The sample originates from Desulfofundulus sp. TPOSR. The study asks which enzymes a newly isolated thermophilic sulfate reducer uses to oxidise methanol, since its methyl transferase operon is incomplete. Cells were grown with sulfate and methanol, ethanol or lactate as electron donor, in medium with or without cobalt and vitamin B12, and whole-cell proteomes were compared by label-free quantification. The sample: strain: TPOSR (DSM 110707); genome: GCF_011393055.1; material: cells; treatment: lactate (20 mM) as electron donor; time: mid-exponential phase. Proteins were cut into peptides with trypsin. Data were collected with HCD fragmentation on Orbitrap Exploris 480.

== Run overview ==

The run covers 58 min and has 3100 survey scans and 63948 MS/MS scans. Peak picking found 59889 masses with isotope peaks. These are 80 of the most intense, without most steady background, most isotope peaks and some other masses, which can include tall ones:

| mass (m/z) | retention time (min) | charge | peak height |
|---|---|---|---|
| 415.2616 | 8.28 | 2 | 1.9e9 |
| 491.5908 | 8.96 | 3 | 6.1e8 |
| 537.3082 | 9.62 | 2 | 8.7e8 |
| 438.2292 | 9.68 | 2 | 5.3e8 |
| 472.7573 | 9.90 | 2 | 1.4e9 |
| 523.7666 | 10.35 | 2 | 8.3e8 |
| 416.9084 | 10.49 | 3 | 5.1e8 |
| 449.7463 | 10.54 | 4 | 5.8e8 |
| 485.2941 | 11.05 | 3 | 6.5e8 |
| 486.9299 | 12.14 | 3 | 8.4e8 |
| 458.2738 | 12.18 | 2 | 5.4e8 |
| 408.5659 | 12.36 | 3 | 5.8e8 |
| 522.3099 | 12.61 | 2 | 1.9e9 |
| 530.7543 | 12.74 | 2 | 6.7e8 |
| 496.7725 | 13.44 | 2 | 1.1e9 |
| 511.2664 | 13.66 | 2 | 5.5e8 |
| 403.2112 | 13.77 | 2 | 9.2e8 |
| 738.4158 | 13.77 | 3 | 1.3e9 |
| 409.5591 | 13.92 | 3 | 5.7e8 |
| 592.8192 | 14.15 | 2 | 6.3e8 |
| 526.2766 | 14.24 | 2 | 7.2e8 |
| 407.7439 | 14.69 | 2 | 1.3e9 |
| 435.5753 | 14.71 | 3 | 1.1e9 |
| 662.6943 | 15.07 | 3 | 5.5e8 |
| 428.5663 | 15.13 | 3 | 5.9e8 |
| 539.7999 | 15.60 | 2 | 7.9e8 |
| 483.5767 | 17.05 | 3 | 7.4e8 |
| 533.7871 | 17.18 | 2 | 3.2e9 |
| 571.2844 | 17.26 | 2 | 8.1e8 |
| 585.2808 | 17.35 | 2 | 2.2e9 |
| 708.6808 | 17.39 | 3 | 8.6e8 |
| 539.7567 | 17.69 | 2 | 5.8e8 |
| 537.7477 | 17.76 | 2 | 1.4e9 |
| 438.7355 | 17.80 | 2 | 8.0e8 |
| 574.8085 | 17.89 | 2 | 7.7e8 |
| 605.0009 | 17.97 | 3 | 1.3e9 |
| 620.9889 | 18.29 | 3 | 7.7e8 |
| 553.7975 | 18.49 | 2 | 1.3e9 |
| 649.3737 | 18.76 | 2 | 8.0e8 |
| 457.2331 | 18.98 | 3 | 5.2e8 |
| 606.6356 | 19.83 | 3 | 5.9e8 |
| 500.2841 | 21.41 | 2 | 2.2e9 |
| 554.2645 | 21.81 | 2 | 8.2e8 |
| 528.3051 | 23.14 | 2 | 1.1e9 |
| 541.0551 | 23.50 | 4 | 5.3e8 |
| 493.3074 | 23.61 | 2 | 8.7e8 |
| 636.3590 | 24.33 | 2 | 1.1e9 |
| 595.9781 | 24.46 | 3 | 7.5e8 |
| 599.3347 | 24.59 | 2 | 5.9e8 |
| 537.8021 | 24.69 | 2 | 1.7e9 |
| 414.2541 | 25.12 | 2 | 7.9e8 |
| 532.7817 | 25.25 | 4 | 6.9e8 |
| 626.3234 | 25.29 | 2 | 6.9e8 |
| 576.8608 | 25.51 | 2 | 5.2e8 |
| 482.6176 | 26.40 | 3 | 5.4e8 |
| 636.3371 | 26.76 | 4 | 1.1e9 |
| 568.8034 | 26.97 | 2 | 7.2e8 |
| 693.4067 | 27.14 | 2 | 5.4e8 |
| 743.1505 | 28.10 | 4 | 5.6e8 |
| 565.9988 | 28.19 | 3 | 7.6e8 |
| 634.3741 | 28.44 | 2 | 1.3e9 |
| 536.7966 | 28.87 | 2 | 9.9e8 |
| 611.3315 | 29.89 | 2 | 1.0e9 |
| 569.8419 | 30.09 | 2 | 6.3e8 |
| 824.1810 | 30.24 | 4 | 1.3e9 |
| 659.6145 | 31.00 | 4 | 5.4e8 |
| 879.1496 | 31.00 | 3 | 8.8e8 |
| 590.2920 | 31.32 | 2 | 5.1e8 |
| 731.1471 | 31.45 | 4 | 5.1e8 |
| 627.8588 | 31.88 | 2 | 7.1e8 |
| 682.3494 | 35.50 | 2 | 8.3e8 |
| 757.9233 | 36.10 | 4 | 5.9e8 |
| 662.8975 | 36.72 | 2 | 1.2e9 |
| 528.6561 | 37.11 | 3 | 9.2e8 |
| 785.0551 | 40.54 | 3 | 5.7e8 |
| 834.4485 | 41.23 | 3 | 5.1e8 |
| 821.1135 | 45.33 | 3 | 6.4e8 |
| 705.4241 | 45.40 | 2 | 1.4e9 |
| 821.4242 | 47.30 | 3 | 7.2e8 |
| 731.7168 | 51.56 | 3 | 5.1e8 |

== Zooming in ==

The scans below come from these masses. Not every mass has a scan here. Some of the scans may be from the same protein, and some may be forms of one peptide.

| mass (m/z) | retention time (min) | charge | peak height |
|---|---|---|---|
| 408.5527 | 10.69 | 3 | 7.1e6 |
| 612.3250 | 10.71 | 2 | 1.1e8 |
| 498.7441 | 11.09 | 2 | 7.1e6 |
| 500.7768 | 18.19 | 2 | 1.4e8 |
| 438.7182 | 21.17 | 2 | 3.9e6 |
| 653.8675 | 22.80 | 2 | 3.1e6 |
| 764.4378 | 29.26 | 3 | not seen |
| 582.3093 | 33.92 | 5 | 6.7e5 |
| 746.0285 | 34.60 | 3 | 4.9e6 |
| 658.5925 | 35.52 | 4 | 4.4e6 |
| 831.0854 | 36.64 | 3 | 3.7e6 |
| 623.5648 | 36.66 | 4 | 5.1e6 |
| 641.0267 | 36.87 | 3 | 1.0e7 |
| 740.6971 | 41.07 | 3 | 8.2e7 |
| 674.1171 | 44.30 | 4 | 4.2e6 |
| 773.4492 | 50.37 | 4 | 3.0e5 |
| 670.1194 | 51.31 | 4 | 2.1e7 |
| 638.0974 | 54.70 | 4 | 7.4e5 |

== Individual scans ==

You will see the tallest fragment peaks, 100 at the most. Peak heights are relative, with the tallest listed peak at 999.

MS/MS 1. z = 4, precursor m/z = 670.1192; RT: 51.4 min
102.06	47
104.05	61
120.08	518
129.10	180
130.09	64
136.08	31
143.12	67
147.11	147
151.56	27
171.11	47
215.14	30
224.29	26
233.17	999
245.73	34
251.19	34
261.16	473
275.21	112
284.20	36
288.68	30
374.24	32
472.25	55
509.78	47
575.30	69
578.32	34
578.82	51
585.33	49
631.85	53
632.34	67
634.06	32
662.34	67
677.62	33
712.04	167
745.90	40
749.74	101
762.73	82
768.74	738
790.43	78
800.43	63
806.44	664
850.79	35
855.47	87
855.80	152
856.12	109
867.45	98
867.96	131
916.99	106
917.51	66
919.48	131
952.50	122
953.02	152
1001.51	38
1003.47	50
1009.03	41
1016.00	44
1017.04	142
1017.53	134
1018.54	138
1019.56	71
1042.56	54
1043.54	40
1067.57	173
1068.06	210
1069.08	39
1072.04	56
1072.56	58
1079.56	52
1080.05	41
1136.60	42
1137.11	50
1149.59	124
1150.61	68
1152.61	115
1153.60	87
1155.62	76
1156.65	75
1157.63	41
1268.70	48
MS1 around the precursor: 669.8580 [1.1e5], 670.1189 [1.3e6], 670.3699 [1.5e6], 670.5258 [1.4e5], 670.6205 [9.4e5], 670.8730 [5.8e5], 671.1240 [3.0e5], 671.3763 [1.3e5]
Annotation:
- y1 +K, 147.11
- y2 +K, 275.21
- y5 +EEE, 662.34
- y6 +K, 790.43
- y7 +E, 919.48
- y8 +V, 1018.54
- y8^2, 509.78
- y9 +M, 1149.59
- y9^2, 575.30
- y10^2 +I, 631.85
- y12^2 +VE, 745.90
- y14^2 +KD, 867.45
- y15^2 +V, 916.99
- y16^2 +A, 952.50
- y17^2 +E, 1017.04
- y18^2 +T, 1067.57
- y18^3, 712.04
- y19^3 +L, 749.74
- y20^2 +G, 1152.61
- y20^3, 768.74
- y21^3 +I, 806.44
- y22^3 +F, 855.47
- b2 +LF, 261.16
- b3 +I, 374.24
- y1-18, 129.10
- y1-17, 130.09
- y8-17, 1001.51
- b11-18^2, 585.33
- a2, 233.17
- int(IG-28), 143.12
- int(IG), 171.11
- int(LT), 215.14
- int(IGL), 284.20
- int(KDVE), 472.25
- immonium E, 102.06
- immonium M, 104.05
- immonium F, 120.08
- y22^3 13C, 855.80
Shortlist:
* LFIGLTEAVKDVEIMVEKEEEKK, near certain
Source protein: DNA-directed RNA polymerase subunit alpha (rpoA, A0A1M6GAI9, Desulfofundulus thermosubterraneus)

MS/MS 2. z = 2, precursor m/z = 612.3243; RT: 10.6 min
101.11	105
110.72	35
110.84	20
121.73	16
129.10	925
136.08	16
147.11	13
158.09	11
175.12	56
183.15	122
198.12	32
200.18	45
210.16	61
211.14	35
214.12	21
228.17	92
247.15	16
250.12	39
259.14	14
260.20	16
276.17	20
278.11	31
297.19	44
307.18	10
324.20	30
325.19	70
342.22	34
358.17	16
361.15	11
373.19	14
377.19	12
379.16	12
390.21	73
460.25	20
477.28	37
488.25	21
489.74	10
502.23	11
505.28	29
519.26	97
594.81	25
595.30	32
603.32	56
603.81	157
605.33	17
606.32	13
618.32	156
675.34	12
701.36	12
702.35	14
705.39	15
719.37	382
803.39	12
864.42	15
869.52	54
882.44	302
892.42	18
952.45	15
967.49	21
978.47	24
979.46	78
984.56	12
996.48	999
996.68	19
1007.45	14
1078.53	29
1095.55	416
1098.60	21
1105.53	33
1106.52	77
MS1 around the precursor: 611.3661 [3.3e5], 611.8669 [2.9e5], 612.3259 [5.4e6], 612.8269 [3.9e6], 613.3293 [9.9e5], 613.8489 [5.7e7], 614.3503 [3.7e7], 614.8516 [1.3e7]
Annotation:
- y1 +R, 175.12
- y2 +T, 276.17
- y3 +N, 390.21
- y4 +E, 519.26
- y5 +V, 618.32
- y6 +T, 719.37
- y7 +Y, 882.44
- y8 +N, 996.48
- y9 +V, 1095.55
- b2 +KV, 228.17
- b3 +N, 342.22
- b4 +Y, 505.28
- b5 +T, 606.32
- b6 +V, 705.39
- y1-17, 158.09
- y2-17, 259.14
- y3-17, 373.19
- y4-17, 502.23
- y6-18, 701.36
- y6-17, 702.35
- y7-18, 864.42
- y8-18, 978.47
- y8-17, 979.46
- y8-18^2, 489.74
- y9-17, 1078.53
- b2-18, 210.16
- b2-17, 211.14
- b3-18, 324.20
- b3-17, 325.19
- b4-17, 488.25
- a1, 101.11
- a2, 200.18
- a4, 477.28
- prec-18^2, 603.32
- prec-17^2, 603.81
- int(VN), 214.12
- int(NY-28), 250.12
- int(NY), 278.11
- int(VNY), 377.19
- int(NYT), 379.16
- immonium Y, 136.08
Shortlist:
* KVNYTVENTR, near certain
Source protein: DNA-directed RNA polymerase subunit alpha (rpoA, A0A1M6GAI9, Desulfofundulus thermosubterraneus)

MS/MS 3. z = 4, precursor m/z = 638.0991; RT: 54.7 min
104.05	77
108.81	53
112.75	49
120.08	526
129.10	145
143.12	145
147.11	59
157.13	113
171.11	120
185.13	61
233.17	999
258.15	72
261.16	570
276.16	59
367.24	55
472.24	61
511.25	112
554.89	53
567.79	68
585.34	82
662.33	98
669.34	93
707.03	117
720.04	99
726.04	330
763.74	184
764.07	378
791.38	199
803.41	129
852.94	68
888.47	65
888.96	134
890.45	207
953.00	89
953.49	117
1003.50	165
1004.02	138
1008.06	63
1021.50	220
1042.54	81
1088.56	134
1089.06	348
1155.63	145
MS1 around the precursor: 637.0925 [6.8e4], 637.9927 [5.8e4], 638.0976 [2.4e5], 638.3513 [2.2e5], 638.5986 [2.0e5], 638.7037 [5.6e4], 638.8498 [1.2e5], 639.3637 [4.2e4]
Compared with scan 1, this peptide measures about 128.08 Da lighter. Recurring here: that scan's b2 and y1. Moved by the same mass, divided by the ion's charge: scan 1's y7 to 791.38 (y6 here), y8 to 890.45 (y7 here), y9 to 1021.50 (y8 here), y9^2 to 511.25 (y8^2 here), y14^2 to 803.41 (y13^2 here).
Annotation:
- y1 +K, 147.11
- y2 +E, 276.16
- y5 +KEE, 662.33
- y6 +E, 791.38
- y7 +V, 890.45
- y8 +M, 1021.50
- y8^2, 511.25
- y9^2 +I, 567.79
- y13^2, 803.41
- y14^2 +V, 852.94
- y15^2 +A, 888.47
- y16^2 +E, 953.00
- y17^2 +T, 1003.50
- y17^3, 669.34
- y18^3 +L, 707.03
- y19^2 +G, 1088.56
- y19^3, 726.04
- y20^3 +I, 763.74
- b2 +LF, 261.16
- y1-18, 129.10
- y2-18, 258.15
- b11-18^2, 585.34
- a2, 233.17
- int(IG-28), 143.12
- int(IG), 171.11
- int(KDVE), 472.24
- immonium M, 104.05
- immonium F, 120.08
- y20^3 13C, 764.07
- y16^2 13C, 953.49
Shortlist:
* LFIGLTEAVKDVEIMVEKEEEK, very likely
Source protein: DNA-directed RNA polymerase subunit alpha (rpoA, A0A1M6GAI9, Desulfofundulus thermosubterraneus)

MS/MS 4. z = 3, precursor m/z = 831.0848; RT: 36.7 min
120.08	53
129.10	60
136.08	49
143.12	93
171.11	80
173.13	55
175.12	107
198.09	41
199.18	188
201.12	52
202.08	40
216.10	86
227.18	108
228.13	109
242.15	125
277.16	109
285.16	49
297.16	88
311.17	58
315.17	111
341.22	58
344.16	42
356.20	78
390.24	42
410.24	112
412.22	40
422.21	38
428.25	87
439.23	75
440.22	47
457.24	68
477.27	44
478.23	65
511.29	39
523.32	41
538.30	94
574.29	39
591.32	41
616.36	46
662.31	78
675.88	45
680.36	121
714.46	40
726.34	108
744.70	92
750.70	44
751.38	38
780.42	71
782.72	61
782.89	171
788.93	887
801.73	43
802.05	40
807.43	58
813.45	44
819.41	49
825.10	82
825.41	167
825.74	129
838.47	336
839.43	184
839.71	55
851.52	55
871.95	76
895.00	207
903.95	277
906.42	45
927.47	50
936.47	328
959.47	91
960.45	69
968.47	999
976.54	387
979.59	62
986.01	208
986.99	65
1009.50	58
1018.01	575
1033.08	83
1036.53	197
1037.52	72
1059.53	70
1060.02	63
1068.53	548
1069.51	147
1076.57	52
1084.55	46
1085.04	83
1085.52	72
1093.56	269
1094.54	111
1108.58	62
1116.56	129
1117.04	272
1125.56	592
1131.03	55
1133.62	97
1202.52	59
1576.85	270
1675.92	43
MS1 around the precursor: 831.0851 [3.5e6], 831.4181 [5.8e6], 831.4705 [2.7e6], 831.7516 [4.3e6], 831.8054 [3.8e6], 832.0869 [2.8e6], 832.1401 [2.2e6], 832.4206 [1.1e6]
Annotation:
- y1 +R, 175.12
- y5, 680.36
- y10^2, 662.31
- y11^2 +Q, 726.34
- y12^2 +I, 782.89
- y13^2 +L, 839.43
- y14^2 +E, 903.95
- y15^2 +E, 968.47
- y16^2 +V, 1018.01
- y17^2 +T, 1068.53
- y18^2 +N, 1125.56
- b3 +AGI, 242.15
- b4 +N, 356.20
- b5 +T, 457.24
- b9, 927.47
- y5-64, 616.36
- y7-18, 906.42
- y13-64^2, 807.43
- y14-64^2, 871.95
- y15-64^2, 936.47
- y15-18^2, 959.47
- y16-64^2, 986.01
- y16-17^2, 1009.50
- y17-64^2, 1036.53
- y17-18^2, 1059.53
- y17-17^2, 1060.02
- y18-64^2, 1093.56
- y18-18^2, 1116.56
- y18-17^2, 1117.04
- b5-18, 439.23
- b5-17, 440.22
- b6-18, 538.30
- prec-17^3, 825.41
- int(GI-28), 143.12
- int(GI), 171.11
- int(TV-28), 173.13
- int(NT-18), 198.09
- int(TV), 201.12
- int(NT), 216.10
- int(IN), 228.13
- int(GIN), 285.16
- int(NTV-18), 297.16
- int(NTV), 315.17
Shortlist:
* AGINTVEELIQRNEEDMM[Oxidation]KVR, toss-up
* AGINTVEELIQRNEEDM[Oxidation]MKVR, toss-up
Source protein: DNA-directed RNA polymerase subunit alpha (rpoA, A0A1M6GAI9, Desulfofundulus thermosubterraneus)
Probable second peptide in the scan: LINSLYIVPEELEQHNLKLAR [z=3] - b2 227.18, b3 341.22, b4 428.25, y7 851.52, y13 1576.85, y14 1675.92

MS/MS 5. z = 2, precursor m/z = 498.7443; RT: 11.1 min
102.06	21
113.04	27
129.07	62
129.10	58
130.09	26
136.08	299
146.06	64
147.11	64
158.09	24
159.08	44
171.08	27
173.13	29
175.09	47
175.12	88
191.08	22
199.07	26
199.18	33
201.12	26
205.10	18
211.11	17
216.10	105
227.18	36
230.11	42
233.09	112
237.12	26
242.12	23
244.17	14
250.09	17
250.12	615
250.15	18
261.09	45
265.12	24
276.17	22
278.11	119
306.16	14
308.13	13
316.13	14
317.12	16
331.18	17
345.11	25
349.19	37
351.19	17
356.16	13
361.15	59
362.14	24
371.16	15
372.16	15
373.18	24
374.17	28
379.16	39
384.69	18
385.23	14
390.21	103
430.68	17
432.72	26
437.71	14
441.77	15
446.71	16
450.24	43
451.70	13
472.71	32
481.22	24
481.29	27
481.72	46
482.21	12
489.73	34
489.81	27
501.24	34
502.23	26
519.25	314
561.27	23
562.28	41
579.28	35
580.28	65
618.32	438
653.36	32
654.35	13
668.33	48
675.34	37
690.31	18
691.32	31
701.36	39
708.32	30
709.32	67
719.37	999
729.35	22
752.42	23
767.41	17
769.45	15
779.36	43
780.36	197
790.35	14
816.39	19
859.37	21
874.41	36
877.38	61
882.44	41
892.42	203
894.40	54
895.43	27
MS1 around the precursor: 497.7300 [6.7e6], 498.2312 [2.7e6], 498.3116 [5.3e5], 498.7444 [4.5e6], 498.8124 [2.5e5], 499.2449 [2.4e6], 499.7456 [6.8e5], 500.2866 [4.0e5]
Against scan 2, the neutral mass is about 227.16 Da lighter. Recurring here: scan 2's y1, y2, y3, y4, y5, y6 and y7. Shifted by that mass: that scan's b4 to 278.11 (b2 here), b5 to 379.16 (b3 here).
Annotation:
- y1 +R, 175.12
- y2 +T, 276.17
- y3 +N, 390.21
- y4 +E, 519.25
- y5 +V, 618.32
- y6 +T, 719.37
- y7 +Y, 882.44
- b2 +NY, 278.11
- b3 +T, 379.16
- y1-17, 158.09
- y3-17, 373.18
- y4-18, 501.24
- y6-18, 701.36
- y6-18^2, 351.19
- y7-18^2, 432.72
- b2-17, 261.09
- b3-18, 361.15
- a2, 250.12
- prec-18^2, 489.73
- int(TV-28), 173.13
- int(TV), 201.12
- int(NT), 216.10
- int(YT-28), 237.12
- int(YT), 265.12
- immonium E, 102.06
- immonium Y, 136.08
Shortlist:
* NYTVENTR, near certain
Source protein: DNA-directed RNA polymerase subunit alpha (rpoA, A0A1M6GAI9, Desulfofundulus thermosubterraneus)

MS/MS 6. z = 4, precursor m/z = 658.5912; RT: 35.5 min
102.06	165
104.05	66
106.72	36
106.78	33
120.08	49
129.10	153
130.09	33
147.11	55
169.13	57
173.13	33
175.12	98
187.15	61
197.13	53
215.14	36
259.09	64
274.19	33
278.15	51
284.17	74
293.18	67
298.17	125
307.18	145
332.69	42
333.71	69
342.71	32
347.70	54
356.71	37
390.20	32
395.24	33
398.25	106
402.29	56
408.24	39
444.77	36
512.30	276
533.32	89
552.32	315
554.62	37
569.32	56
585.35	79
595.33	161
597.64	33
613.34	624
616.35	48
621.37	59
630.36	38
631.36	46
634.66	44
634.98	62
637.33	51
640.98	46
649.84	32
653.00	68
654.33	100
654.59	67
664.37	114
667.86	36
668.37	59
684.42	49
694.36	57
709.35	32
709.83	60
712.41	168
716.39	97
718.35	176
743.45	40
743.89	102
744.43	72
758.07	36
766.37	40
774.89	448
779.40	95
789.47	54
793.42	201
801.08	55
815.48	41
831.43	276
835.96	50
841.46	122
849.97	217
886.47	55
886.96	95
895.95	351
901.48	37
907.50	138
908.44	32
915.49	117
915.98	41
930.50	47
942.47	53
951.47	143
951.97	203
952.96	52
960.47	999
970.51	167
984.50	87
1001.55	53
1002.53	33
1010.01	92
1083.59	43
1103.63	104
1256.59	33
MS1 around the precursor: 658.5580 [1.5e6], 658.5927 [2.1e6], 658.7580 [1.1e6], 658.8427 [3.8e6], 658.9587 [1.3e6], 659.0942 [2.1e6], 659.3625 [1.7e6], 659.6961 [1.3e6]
Annotation:
- y1 +R, 175.12
- y2 +V, 274.19
- y3 +K, 402.29
- y4 +M, 533.32
- y5 +M, 664.37
- y5^2, 332.69
- y6 +D, 779.40
- y6^2, 390.20
- y7 +E, 908.44
- y11^2, 718.35
- y12^2 +I, 774.89
- y13^2 +L, 831.43
- y13^3, 554.62
- y14^2 +E, 895.95
- y14^3, 597.64
- y15^2 +E, 960.47
- y16^2 +V, 1010.01
- b4, 398.25
- b5 +N, 512.30
- b6 +T, 613.34
- b6^2, 307.18
- b7 +V, 712.41
- b7^2, 356.71
- b8 +E, 841.46
- b9 +E, 970.51
- b10 +L, 1083.59
- b17^2, 984.50
- y11-18^2, 709.35
- y11-17^2, 709.83
- y12-17^2, 766.37
- y15-18^2, 951.47
- y15-17^2, 951.97
- b6-18, 595.33
- b6-18^2, 298.17
- b7-18^2, 347.70
- a6, 585.35
- a7, 684.42
- int(EE), 259.09
- immonium E, 102.06
- immonium M, 104.05
Shortlist:
* RAGINTVEELIQRNEEDMMKVR, near certain
Source protein: DNA-directed RNA polymerase subunit alpha (rpoA, A0A1M6GAI9, Desulfofundulus thermosubterraneus)

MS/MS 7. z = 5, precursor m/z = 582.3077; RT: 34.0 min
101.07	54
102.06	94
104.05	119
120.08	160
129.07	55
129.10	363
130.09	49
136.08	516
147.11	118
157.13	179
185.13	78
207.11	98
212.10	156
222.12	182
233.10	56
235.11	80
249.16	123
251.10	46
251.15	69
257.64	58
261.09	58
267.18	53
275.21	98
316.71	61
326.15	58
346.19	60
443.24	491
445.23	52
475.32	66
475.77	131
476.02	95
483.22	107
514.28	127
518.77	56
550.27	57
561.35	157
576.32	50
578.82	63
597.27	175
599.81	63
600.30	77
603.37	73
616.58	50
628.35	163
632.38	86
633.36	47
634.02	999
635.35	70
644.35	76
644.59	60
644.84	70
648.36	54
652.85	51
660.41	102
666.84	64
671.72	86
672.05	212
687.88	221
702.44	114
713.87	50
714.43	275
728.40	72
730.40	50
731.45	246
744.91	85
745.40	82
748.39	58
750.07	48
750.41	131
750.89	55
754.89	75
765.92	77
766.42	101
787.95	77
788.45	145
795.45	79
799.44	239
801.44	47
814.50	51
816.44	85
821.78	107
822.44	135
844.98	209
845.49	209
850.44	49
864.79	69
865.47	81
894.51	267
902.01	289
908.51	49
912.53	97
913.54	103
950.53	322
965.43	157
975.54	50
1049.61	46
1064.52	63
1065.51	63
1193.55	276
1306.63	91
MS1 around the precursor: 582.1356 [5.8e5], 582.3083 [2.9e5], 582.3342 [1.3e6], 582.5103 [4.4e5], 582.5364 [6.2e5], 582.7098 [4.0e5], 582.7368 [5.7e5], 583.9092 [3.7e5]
Annotation:
- y3 +NGR, 346.19
- y4 +P, 443.24
- y4^2, 222.12
- y5 +A, 514.28
- y5^2, 257.64
- y7 +TL, 728.40
- y8 +A, 799.44
- y9 +I, 912.53
- y13^2, 687.88
- y14^2 +N, 744.91
- y15^2 +L, 801.44
- y18^3 +VEI, 648.36
- b2 +AG, 129.07
- b9, 965.43
- b9^2, 483.22
- b10 +V, 1064.52
- b11 +E, 1193.55
- b11^2, 597.27
- b12 +I, 1306.63
- b23^3, 822.44
- y9-18, 894.51
- a2, 101.07
- int(PDLHI), 576.32
- immonium E, 102.06
- y9 13C, 913.54
Shortlist:
* AGDIIHDQDVEILNPDLHIATLAPNGR, near certain
Source protein: DNA-directed RNA polymerase subunit alpha (rpoA, A0A1M6GAI9, Desulfofundulus thermosubterraneus)

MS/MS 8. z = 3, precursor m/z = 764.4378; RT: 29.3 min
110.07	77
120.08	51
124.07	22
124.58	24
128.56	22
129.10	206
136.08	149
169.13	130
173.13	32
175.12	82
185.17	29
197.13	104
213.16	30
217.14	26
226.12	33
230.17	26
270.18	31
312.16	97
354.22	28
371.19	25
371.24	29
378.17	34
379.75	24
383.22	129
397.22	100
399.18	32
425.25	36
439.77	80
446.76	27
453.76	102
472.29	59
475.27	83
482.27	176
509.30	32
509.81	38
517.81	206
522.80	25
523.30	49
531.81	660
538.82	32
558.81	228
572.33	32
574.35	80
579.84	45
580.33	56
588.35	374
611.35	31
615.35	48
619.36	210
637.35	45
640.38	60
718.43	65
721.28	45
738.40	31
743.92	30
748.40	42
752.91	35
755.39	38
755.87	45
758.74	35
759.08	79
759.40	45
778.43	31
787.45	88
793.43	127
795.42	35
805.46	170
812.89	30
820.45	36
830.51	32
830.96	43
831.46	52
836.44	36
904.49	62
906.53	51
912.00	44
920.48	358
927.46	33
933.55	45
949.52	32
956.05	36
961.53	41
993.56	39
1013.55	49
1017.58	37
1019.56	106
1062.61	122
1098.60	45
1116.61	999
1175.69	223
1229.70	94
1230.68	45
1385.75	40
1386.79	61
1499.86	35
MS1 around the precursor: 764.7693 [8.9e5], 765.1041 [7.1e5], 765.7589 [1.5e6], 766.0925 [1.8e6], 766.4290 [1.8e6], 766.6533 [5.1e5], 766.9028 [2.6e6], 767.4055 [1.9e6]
Annotation:
- y1 +R, 175.12
- y4 +TPV, 472.29
- y5 +F, 619.36
- y6 +V, 718.43
- y7 +S, 805.46
- y8 +D, 920.48
- y9 +V, 1019.56
- y10 +P, 1116.61
- y10^2, 558.81
- y11 +I, 1229.70
- y11^2, 615.35
- b3 +NKK, 371.24
- b7, 793.43
- b7^2, 397.22
- b8 +I, 906.53
- b8^2, 453.76
- b9^2 +G, 482.27
- b10 +V, 1062.61
- b10^2, 531.81
- b11 +I, 1175.69
- b11^2, 588.35
- b14^2 +PVD, 743.92
- b15^2 +S, 787.45
- y10-18, 1098.60
- b2-17, 226.12
- b3-17, 354.22
- b10-18^2, 522.80
- b10-17^2, 523.30
- b11-17^2, 579.84
- b15-18^2, 778.43
- int(PV-28), 169.13
- int(VI-28), 185.17
- int(PV), 197.13
- int(VI), 213.16
- int(IGV), 270.18
- int(PVD), 312.16
- immonium H, 110.07
- immonium F, 120.08
Shortlist:
* NKKGDHIIGVIPVDSVFTPVR, near certain
Source protein: DNA-directed RNA polymerase subunit alpha (rpoA, A0A1M6GAI9, Desulfofundulus thermosubterraneus)

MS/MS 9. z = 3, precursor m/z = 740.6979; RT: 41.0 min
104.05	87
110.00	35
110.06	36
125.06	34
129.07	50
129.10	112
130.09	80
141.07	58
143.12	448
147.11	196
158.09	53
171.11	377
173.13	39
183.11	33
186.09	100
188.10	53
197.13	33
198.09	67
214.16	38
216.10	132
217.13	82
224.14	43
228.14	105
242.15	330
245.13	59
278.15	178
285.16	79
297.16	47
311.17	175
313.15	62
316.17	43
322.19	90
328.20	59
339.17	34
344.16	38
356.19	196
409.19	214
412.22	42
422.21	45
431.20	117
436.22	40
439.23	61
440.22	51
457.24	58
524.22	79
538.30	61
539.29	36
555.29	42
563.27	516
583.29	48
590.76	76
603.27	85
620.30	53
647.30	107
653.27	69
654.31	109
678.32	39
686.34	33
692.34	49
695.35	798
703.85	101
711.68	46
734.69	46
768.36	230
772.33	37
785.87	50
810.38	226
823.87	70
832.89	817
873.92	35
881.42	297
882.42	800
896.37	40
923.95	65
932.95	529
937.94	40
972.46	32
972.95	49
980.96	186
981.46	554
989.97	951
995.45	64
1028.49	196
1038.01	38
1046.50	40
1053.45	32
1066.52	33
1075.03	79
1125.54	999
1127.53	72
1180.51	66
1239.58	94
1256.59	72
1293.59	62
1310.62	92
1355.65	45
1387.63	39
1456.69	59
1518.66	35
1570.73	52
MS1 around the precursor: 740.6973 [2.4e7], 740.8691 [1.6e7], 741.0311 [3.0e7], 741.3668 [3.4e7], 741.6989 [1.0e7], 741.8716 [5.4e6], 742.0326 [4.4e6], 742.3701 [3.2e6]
Annotation:
- y1 +K, 147.11
- y2 +M, 278.15
- y3 +M, 409.19
- y4 +D, 524.22
- y5 +E, 653.27
- y9, 1180.51
- y9^2, 590.76
- y10 +I, 1293.59
- y10^2, 647.30
- y11^2 +L, 703.85
- y12^2 +E, 768.36
- y13^2 +E, 832.89
- y14^2 +V, 882.42
- y15^2 +T, 932.95
- y16^2 +N, 989.97
- y17^2 +I, 1046.50
- y18^2 +G, 1075.03
- b2 +AG, 129.07
- b3 +I, 242.15
- b4 +N, 356.19
- b5 +T, 457.24
- y1-18, 129.10
- y1-17, 130.09
- y13-18^2, 823.87
- y15-18^2, 923.95
- y16-18^2, 980.96
- y16-17^2, 981.46
- y17-17^2, 1038.01
- b3-18, 224.14
- b4-17, 339.17
- b5-18, 439.23
- b6-18, 538.30
- b6-17, 539.29
- b18-18^2, 1028.49
- a3, 214.16
- a4, 328.20
- prec-18^3, 734.69
- int(GI-28), 143.12
- int(GI), 171.11
- int(NT-28), 188.10
- int(NT-18), 198.09
- int(NT), 216.10
- int(IN), 228.14
- int(GIN), 285.16
- immonium M, 104.05
Shortlist:
* AGINTVEELIQRNEEDMMK, near certain
Source protein: DNA-directed RNA polymerase subunit alpha (rpoA, A0A1M6GAI9, Desulfofundulus thermosubterraneus)

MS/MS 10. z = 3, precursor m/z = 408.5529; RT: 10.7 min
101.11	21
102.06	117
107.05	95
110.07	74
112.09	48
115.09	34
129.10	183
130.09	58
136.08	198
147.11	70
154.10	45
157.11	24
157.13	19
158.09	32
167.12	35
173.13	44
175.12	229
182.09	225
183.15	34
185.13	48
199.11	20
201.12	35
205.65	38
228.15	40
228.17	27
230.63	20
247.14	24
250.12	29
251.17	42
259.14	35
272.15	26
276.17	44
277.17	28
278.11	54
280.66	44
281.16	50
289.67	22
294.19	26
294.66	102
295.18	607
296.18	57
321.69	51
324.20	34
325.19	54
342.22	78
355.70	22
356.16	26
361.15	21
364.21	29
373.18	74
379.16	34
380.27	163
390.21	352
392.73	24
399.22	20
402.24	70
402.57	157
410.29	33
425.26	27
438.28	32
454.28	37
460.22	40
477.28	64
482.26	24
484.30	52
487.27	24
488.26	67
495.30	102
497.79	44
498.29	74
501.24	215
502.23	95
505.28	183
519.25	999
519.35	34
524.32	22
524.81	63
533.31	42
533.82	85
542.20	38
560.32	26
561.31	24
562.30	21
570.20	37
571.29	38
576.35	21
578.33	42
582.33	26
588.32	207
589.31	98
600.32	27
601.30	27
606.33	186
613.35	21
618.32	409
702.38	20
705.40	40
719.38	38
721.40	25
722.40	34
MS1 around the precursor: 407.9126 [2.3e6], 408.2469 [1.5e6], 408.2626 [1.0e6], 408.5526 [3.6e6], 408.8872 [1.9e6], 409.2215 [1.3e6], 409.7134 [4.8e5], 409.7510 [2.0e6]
Same neutral mass as scan 2, in a different charge state and at about the same time. Shared peaks include scan 2's b5, b6, y1, y2, y3, y4, y5 and y6.
Annotation:
- y1 +R, 175.12
- y2 +T, 276.17
- y3 +N, 390.21
- y4 +E, 519.25
- y5 +V, 618.32
- y6 +T, 719.38
- b2 +KV, 228.17
- b3 +N, 342.22
- b4 +Y, 505.28
- b5 +T, 606.33
- b6 +V, 705.40
- y1-18, 157.11
- y1-17, 158.09
- y2-17, 259.14
- y3-17, 373.18
- y4-18, 501.24
- y5-18, 600.32
- y5-17, 601.30
- b3-18, 324.20
- b3-17, 325.19
- b4-18, 487.27
- b4-17, 488.26
- b5-18, 588.32
- b5-18^2, 294.66
- a1, 101.11
- a4, 477.28
- a5, 578.33
- int(TV-28), 173.13
- int(TV), 201.12
- int(NY-28), 250.12
- int(NY), 278.11
- int(NYT-18), 361.15
- int(NYT), 379.16
- immonium E, 102.06
- immonium R-17, 112.09
- immonium Y, 136.08
Shortlist:
* KVNYTVENTR, near certain
Source protein: DNA-directed RNA polymerase subunit alpha (rpoA, A0A1M6GAI9, Desulfofundulus thermosubterraneus)

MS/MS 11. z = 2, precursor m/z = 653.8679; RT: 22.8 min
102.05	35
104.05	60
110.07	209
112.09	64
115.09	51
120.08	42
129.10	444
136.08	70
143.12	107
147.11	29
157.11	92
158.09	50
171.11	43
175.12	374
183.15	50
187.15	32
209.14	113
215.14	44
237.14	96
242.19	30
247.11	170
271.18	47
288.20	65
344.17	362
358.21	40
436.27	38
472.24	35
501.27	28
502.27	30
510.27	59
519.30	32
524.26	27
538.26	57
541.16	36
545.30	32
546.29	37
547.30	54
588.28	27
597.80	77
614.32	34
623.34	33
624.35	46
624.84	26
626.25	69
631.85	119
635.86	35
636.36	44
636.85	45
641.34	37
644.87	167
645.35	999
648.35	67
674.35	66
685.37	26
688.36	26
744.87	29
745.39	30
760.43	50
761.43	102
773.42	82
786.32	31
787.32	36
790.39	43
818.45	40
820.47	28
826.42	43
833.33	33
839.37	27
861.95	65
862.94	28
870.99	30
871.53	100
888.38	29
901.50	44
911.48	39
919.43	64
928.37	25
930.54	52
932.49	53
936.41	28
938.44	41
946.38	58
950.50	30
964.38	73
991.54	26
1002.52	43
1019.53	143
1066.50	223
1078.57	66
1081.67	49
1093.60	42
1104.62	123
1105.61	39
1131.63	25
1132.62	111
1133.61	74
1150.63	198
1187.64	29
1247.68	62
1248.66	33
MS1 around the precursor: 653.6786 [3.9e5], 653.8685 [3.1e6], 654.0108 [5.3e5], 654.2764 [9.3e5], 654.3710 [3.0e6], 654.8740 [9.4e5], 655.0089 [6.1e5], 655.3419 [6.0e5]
Annotation:
- y1 +R, 175.12
- y2 +L, 288.20
- y5 +GNS, 546.29
- y7 +TL, 760.43
- y9 +GI, 930.54
- y10 +Y, 1093.60
- y11 +G, 1150.63
- b5, 547.30
- b6 +T, 648.35
- b7 +L, 761.43
- b8 +G, 818.45
- b9 +N, 932.49
- b10 +S, 1019.53
- b10^2, 510.27
- b11 +L, 1132.62
- y1-18, 157.11
- y1-17, 158.09
- y2-17, 271.18
- y3-17, 358.21
- y11-17, 1133.61
- b10-17, 1002.52
- b10-18^2, 501.27
- a10, 991.54
- a11, 1104.62
- prec-18^2, 644.87
- prec-17^2, 645.35
- immonium R-17, 112.09
- immonium Y, 136.08
Shortlist:
* RGYGITLGNSLR, near certain
Source protein: DNA-directed RNA polymerase subunit alpha (rpoA, A0A1M6GAI9, Desulfofundulus thermosubterraneus)

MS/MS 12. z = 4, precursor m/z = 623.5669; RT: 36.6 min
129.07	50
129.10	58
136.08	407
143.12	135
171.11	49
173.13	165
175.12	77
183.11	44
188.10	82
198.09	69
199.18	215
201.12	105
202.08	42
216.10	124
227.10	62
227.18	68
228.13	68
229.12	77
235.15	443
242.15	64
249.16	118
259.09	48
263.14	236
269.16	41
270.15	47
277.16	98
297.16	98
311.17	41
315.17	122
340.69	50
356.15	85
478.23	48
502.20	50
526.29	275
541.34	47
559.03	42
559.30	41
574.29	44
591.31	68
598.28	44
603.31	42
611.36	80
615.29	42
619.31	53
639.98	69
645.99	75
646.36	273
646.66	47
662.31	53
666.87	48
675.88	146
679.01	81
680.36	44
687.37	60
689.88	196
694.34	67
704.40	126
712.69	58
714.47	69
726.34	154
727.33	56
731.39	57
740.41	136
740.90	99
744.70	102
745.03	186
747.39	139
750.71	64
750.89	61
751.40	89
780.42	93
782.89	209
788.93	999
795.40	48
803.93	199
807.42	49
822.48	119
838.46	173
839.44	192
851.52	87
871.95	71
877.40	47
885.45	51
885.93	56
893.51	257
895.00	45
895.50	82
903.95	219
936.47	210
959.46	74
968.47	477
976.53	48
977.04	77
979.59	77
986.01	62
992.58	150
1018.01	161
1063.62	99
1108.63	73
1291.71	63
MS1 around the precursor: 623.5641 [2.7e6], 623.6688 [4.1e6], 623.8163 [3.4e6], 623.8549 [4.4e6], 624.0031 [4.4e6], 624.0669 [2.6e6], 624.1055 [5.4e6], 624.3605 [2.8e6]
Against scan 9, the neutral mass is about 271.17 Da heavier. Shared peaks include scan 9's b2 and b3. Moved by the same mass, divided by the ion's charge: that scan's y3 to 680.36 (y5 here), y4 to 795.40 (y6 here), y9^2 to 726.34 (y11^2 here), y10^2 to 782.89 (y12^2 here), y11^2 to 839.44 (y13^2 here).
Annotation:
- y1 +R, 175.12
- y5, 680.36
- y5^2, 340.69
- y6 +D, 795.40
- y10^2, 662.31
- y11^2 +Q, 726.34
- y12^2 +I, 782.89
- y13^2 +L, 839.44
- y14^2 +E, 903.95
- y15^2 +E, 968.47
- y15^3, 645.99
- y16^2 +V, 1018.01
- y16^3, 679.01
- y17^3 +T, 712.69
- y18^3 +N, 750.71
- b2 +AG, 129.07
- b3 +I, 242.15
- y6-64, 731.39
- y11-64^2, 694.34
- y12-64^2, 750.89
- y14-64^2, 871.95
- y15-64^2, 936.47
- y15-18^2, 959.46
- y16-64^2, 986.01
- prec-17^4, 619.31
Shortlist:
* AGINTVEELIQRNEEDMM[Oxidation]KVR, toss-up
* AGINTVEELIQRNEEDM[Oxidation]MKVR, toss-up
Source protein: DNA-directed RNA polymerase subunit alpha (rpoA, A0A1M6GAI9, Desulfofundulus thermosubterraneus)
Probable second peptide in the scan: LINSLYIVPEELEQHNLKLAR [z=4] - b2 227.18, b5 541.34, b6 704.40, y6 714.47, y7 851.52, y8 979.59, y9 1108.63

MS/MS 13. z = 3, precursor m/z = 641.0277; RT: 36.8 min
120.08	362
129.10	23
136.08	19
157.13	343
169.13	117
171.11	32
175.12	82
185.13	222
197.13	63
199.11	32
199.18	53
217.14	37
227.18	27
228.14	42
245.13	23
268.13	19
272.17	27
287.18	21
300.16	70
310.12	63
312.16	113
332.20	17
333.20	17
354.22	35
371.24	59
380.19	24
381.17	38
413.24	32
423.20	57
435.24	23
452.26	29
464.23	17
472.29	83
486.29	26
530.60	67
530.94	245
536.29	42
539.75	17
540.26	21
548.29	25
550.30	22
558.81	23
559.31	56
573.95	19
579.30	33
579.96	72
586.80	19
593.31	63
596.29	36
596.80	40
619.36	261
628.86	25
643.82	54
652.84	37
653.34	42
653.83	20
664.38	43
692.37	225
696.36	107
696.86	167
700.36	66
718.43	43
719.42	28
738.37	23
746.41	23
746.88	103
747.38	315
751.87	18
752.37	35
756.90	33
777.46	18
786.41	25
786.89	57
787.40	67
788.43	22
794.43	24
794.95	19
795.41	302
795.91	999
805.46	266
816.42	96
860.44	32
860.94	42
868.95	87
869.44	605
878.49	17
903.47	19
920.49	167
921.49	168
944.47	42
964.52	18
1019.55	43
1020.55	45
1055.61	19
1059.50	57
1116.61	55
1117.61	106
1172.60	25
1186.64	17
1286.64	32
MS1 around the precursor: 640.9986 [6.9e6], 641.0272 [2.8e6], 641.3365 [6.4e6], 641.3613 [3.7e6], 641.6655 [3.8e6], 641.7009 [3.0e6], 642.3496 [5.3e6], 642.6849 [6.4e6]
Compared with scan 8, the neutral mass is about 370.23 Da lighter. The peaks in common include scan 8's y1, y4, y5, y6, y8 and y9. Moved by the same mass, divided by the ion's charge: that scan's b7 to 423.20 (b4 here), b8 to 536.29 (b5 here), b10 to 692.37 (b7 here), b11 to 805.46 (b8 here), b14^2 to 558.81 (b11^2 here).
Annotation:
- y1 +R, 175.12
- y3 +PV, 371.24
- y4 +T, 472.29
- y5 +F, 619.36
- y6 +V, 718.43
- y8 +DS, 920.49
- y9 +V, 1019.55
- b3 +GDH, 310.12
- b4 +I, 423.20
- b5 +I, 536.29
- b6 +G, 593.31
- b7 +V, 692.37
- b8 +I, 805.46
- b11 +PVD, 1116.61
- b11^2, 558.81
- y3-17, 354.22
- y4-17^2, 228.14
- y7-17, 788.43
- a7, 664.38
- a8, 777.46
- int(PVD), 312.16
- immonium F, 120.08
- y8 13C, 921.49
- y9 13C, 1020.55
Shortlist:
* GDHIIGVIPVDSVFTPVR, near certain
Source protein: DNA-directed RNA polymerase subunit alpha (rpoA, A0A1M6GAI9, Desulfofundulus thermosubterraneus)

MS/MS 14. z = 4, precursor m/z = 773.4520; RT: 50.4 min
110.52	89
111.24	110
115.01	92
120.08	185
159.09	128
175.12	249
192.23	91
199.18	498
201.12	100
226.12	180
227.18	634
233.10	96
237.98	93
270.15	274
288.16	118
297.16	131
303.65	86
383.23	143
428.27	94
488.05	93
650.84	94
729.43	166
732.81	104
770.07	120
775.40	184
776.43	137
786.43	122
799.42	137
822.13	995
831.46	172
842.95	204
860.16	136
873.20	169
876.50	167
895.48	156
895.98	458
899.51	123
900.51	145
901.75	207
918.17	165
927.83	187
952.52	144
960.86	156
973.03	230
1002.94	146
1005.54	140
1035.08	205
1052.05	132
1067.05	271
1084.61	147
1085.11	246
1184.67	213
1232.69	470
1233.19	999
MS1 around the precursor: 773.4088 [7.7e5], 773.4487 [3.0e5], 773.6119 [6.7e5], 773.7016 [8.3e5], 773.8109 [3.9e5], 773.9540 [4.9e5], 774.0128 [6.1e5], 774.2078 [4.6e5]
Annotation:
- y1 +R, 175.12
- y7, 729.43
- y8 +F, 876.50
- y9 +E, 1005.54
- y19^2, 1035.08
- y20^2 +V, 1084.61
- y24^2, 1232.69
- y24^3, 822.13
- b2 +IL, 227.18
- a2, 199.18
- int(PGA), 226.12
- int(LSS-18), 270.15
- int(LSS), 288.16
- immonium F, 120.08
- y20^2 13C, 1085.11
- y24^2 13C, 1233.19
Shortlist:
* ILLSSLPGAAVTSVKIEGVLHEFSTIPGVR, very likely
Source protein: DNA-directed RNA polymerase subunit alpha (rpoA, A0A1M6GAI9, Desulfofundulus thermosubterraneus)

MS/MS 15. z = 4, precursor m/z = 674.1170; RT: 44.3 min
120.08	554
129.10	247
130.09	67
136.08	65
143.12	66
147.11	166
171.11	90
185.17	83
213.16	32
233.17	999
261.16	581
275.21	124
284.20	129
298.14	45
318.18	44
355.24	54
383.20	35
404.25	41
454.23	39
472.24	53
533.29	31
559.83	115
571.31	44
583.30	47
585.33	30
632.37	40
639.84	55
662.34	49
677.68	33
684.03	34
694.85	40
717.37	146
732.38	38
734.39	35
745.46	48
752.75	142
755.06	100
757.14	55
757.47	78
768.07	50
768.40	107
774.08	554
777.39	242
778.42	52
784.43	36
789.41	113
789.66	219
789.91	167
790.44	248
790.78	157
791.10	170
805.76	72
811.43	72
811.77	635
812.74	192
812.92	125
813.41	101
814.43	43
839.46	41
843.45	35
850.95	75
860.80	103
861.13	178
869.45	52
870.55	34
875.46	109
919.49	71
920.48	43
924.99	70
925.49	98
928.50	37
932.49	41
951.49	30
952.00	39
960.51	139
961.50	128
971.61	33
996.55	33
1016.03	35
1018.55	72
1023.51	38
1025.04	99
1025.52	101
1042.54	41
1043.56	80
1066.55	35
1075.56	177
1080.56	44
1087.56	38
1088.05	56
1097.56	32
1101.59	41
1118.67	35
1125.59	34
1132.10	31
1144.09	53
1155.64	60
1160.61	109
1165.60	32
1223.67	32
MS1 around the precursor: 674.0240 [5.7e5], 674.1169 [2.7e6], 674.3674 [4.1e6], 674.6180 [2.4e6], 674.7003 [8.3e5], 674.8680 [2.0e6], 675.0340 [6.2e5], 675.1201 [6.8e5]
Relative to scan 1, this peptide measures about 15.99 Da heavier. The peaks in common include that scan's b2, y1, y2, y5, y6, y7 and y8. Moved by the same mass, divided by the ion's charge: scan 1's y9 to 1165.60, y9^2 to 583.30, y10^2 to 639.84, y14^2 to 875.46, y15^2 to 924.99.
Annotation:
- y1 +K, 147.11
- y2 +K, 275.21
- y3 +E, 404.25
- y4 +E, 533.29
- y5 +E, 662.34
- y6 +K, 790.44
- y7 +E, 919.49
- y8 +V, 1018.55
- y9 +M[Oxidation], 1165.60
- y9^2, 583.30
- y10^2 +I, 639.84
- y14^2, 875.46
- y15^2 +V, 924.99
- y16^2 +A, 960.51
- y17^2 +E, 1025.04
- y18^2 +T, 1075.56
- y18^3, 717.37
- y19^2 +L, 1132.10
- y19^3, 755.06
- y20^2 +G, 1160.61
- y20^3, 774.08
- y21^3 +I, 811.77
- y22^3 +F, 860.80
- b2 +LF, 261.16
- y1-18, 129.10
- y1-17, 130.09
- y9-64, 1101.59
- y14-64^2, 843.45
- y16-18^2, 951.49
- y16-17^2, 952.00
- y17-18^2, 1016.03
- y18-64^2, 1043.56
- y18-18^2, 1066.55
- b11-18^2, 585.33
- a2, 233.17
- int(IG-28), 143.12
- int(IG), 171.11
- int(IGL), 284.20
- int(FIG), 318.18
- int(KDVE), 472.24
- immonium F, 120.08
- y22^3 13C, 861.13
- y15^2 13C, 925.49
Shortlist:
* LFIGLTEAVKDVEIM[Oxidation]VEKEEEKK, near certain
Source protein: DNA-directed RNA polymerase subunit alpha (rpoA, A0A1M6GAI9, Desulfofundulus thermosubterraneus)

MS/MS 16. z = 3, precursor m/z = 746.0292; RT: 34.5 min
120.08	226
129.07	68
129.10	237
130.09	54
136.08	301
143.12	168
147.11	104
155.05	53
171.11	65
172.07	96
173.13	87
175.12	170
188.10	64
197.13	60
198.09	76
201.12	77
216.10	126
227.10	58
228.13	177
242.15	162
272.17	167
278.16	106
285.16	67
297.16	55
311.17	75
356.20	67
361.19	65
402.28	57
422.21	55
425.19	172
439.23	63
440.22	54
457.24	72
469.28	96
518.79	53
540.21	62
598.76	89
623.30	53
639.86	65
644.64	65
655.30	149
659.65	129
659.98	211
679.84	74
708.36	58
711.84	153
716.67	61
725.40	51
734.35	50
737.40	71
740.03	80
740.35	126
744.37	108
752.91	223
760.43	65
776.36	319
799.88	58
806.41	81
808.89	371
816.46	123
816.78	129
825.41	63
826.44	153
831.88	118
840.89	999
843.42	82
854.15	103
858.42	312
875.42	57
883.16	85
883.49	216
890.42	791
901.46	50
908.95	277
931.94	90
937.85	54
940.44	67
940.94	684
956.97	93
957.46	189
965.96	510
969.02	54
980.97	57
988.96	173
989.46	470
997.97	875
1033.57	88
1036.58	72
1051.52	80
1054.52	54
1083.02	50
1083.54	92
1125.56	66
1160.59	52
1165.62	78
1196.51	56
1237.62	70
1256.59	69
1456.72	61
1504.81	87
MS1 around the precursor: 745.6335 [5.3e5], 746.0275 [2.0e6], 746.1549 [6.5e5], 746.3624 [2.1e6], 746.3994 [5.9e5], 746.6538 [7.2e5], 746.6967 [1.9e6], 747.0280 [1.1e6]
Relative to scan 9, the neutral mass is about 15.99 Da heavier. Shared peaks include that scan's b2, b3, b4, b5, y1 and y2. Shifted by that mass, divided by the ion's charge: scan 9's y3 to 425.19, y4 to 540.21, y9 to 1196.51, y9^2 to 598.76, y10^2 to 655.30.
Annotation:
- y1 +K, 147.11
- y2 +M, 278.16
- y3 +M[Oxidation], 425.19
- y4 +D, 540.21
- y9, 1196.51
- y9^2, 598.76
- y10^2 +I, 655.30
- y11^2 +L, 711.84
- y12^2 +E, 776.36
- y13^2 +E, 840.89
- y14^2 +V, 890.42
- y15^2 +T, 940.94
- y16^2 +N, 997.97
- y17^2 +I, 1054.52
- y18^2 +G, 1083.02
- b2 +AG, 129.07
- b3 +I, 242.15
- b4 +N, 356.20
- b5 +T, 457.24
- y1-18, 129.10
- y1-17, 130.09
- y3-64, 361.19
- y10-64^2, 623.30
- y11-64^2, 679.84
- y12-64^2, 744.37
- y13-64^2, 808.89
- y13-18^2, 831.88
- y14-64^2, 858.42
- y15-64^2, 908.95
- y15-18^2, 931.94
- y16-64^2, 965.96
- y16-18^2, 988.96
- y16-17^2, 989.46
- b5-18, 439.23
- b5-17, 440.22
- prec-18^3, 740.03
- prec-17^3, 740.35
- int(GI-28), 143.12
- int(GI), 171.11
- int(TV-28), 173.13
- int(NT-28), 188.10
- int(NT-18), 198.09
- int(TV), 201.12
- int(NT), 216.10
- int(IN), 228.13
- int(GIN), 285.16
Shortlist:
* AGINTVEELIQRNEEDM[Oxidation]MK, very likely
* AGINTVEELIQRNEEDMM[Oxidation]K, long shot
Source protein: DNA-directed RNA polymerase subunit alpha (rpoA, A0A1M6GAI9, Desulfofundulus thermosubterraneus)
Probable second peptide in the scan: GNYSLGVREQLIFPEIEYDKIDKVR [z=4] - b2 172.07, y1 175.12, y3 402.28, y8 1036.58, y9 1165.62, y12 1504.81

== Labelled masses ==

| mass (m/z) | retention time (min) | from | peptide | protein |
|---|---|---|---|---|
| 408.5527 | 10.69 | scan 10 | KVNYTVENTR | rpoA |
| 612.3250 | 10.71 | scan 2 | KVNYTVENTR | rpoA |
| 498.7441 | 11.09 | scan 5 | NYTVENTR | rpoA |
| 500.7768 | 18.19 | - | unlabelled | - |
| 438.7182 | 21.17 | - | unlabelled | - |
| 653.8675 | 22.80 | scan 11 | RGYGITLGNSLR | rpoA |
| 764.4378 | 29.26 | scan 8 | NKKGDHIIGVIPVDSVFTPVR | rpoA |
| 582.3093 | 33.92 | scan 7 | AGDIIHDQDVEILNPDLHIATLAPNGR | rpoA |
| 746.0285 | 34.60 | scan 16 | AGINTVEELIQRNEEDM[Oxidation]MK (site uncertain) | rpoA |
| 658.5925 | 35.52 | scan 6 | RAGINTVEELIQRNEEDMMKVR | rpoA |
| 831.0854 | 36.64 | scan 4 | AGINTVEELIQRNEEDMM[Oxidation]KVR (site uncertain) | rpoA |
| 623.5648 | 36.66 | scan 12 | AGINTVEELIQRNEEDMM[Oxidation]KVR (site uncertain) | rpoA |
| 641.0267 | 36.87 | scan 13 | GDHIIGVIPVDSVFTPVR | rpoA |
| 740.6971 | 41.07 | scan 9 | AGINTVEELIQRNEEDMMK | rpoA |
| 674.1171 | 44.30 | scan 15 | LFIGLTEAVKDVEIM[Oxidation]VEKEEEKK | rpoA |
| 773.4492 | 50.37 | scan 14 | ILLSSLPGAAVTSVKIEGVLHEFSTIPGVR | rpoA |
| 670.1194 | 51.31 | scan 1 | LFIGLTEAVKDVEIMVEKEEEKK | rpoA |
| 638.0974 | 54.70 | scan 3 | LFIGLTEAVKDVEIMVEKEEEK | rpoA |

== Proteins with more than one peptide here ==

- Scans 1, 2, 3, 4, 5, 6, 7, 8, 9, 10, 11, 12, 13, 14, 15 and 16: 12 peptides of DNA-directed RNA polymerase subunit alpha (rpoA, A0A1M6GAI9, Desulfofundulus thermosubterraneus). These scans cover residues 30-41, 43-72, 109-135, 154-184, 223-245 and 268-289 of its 315 residues.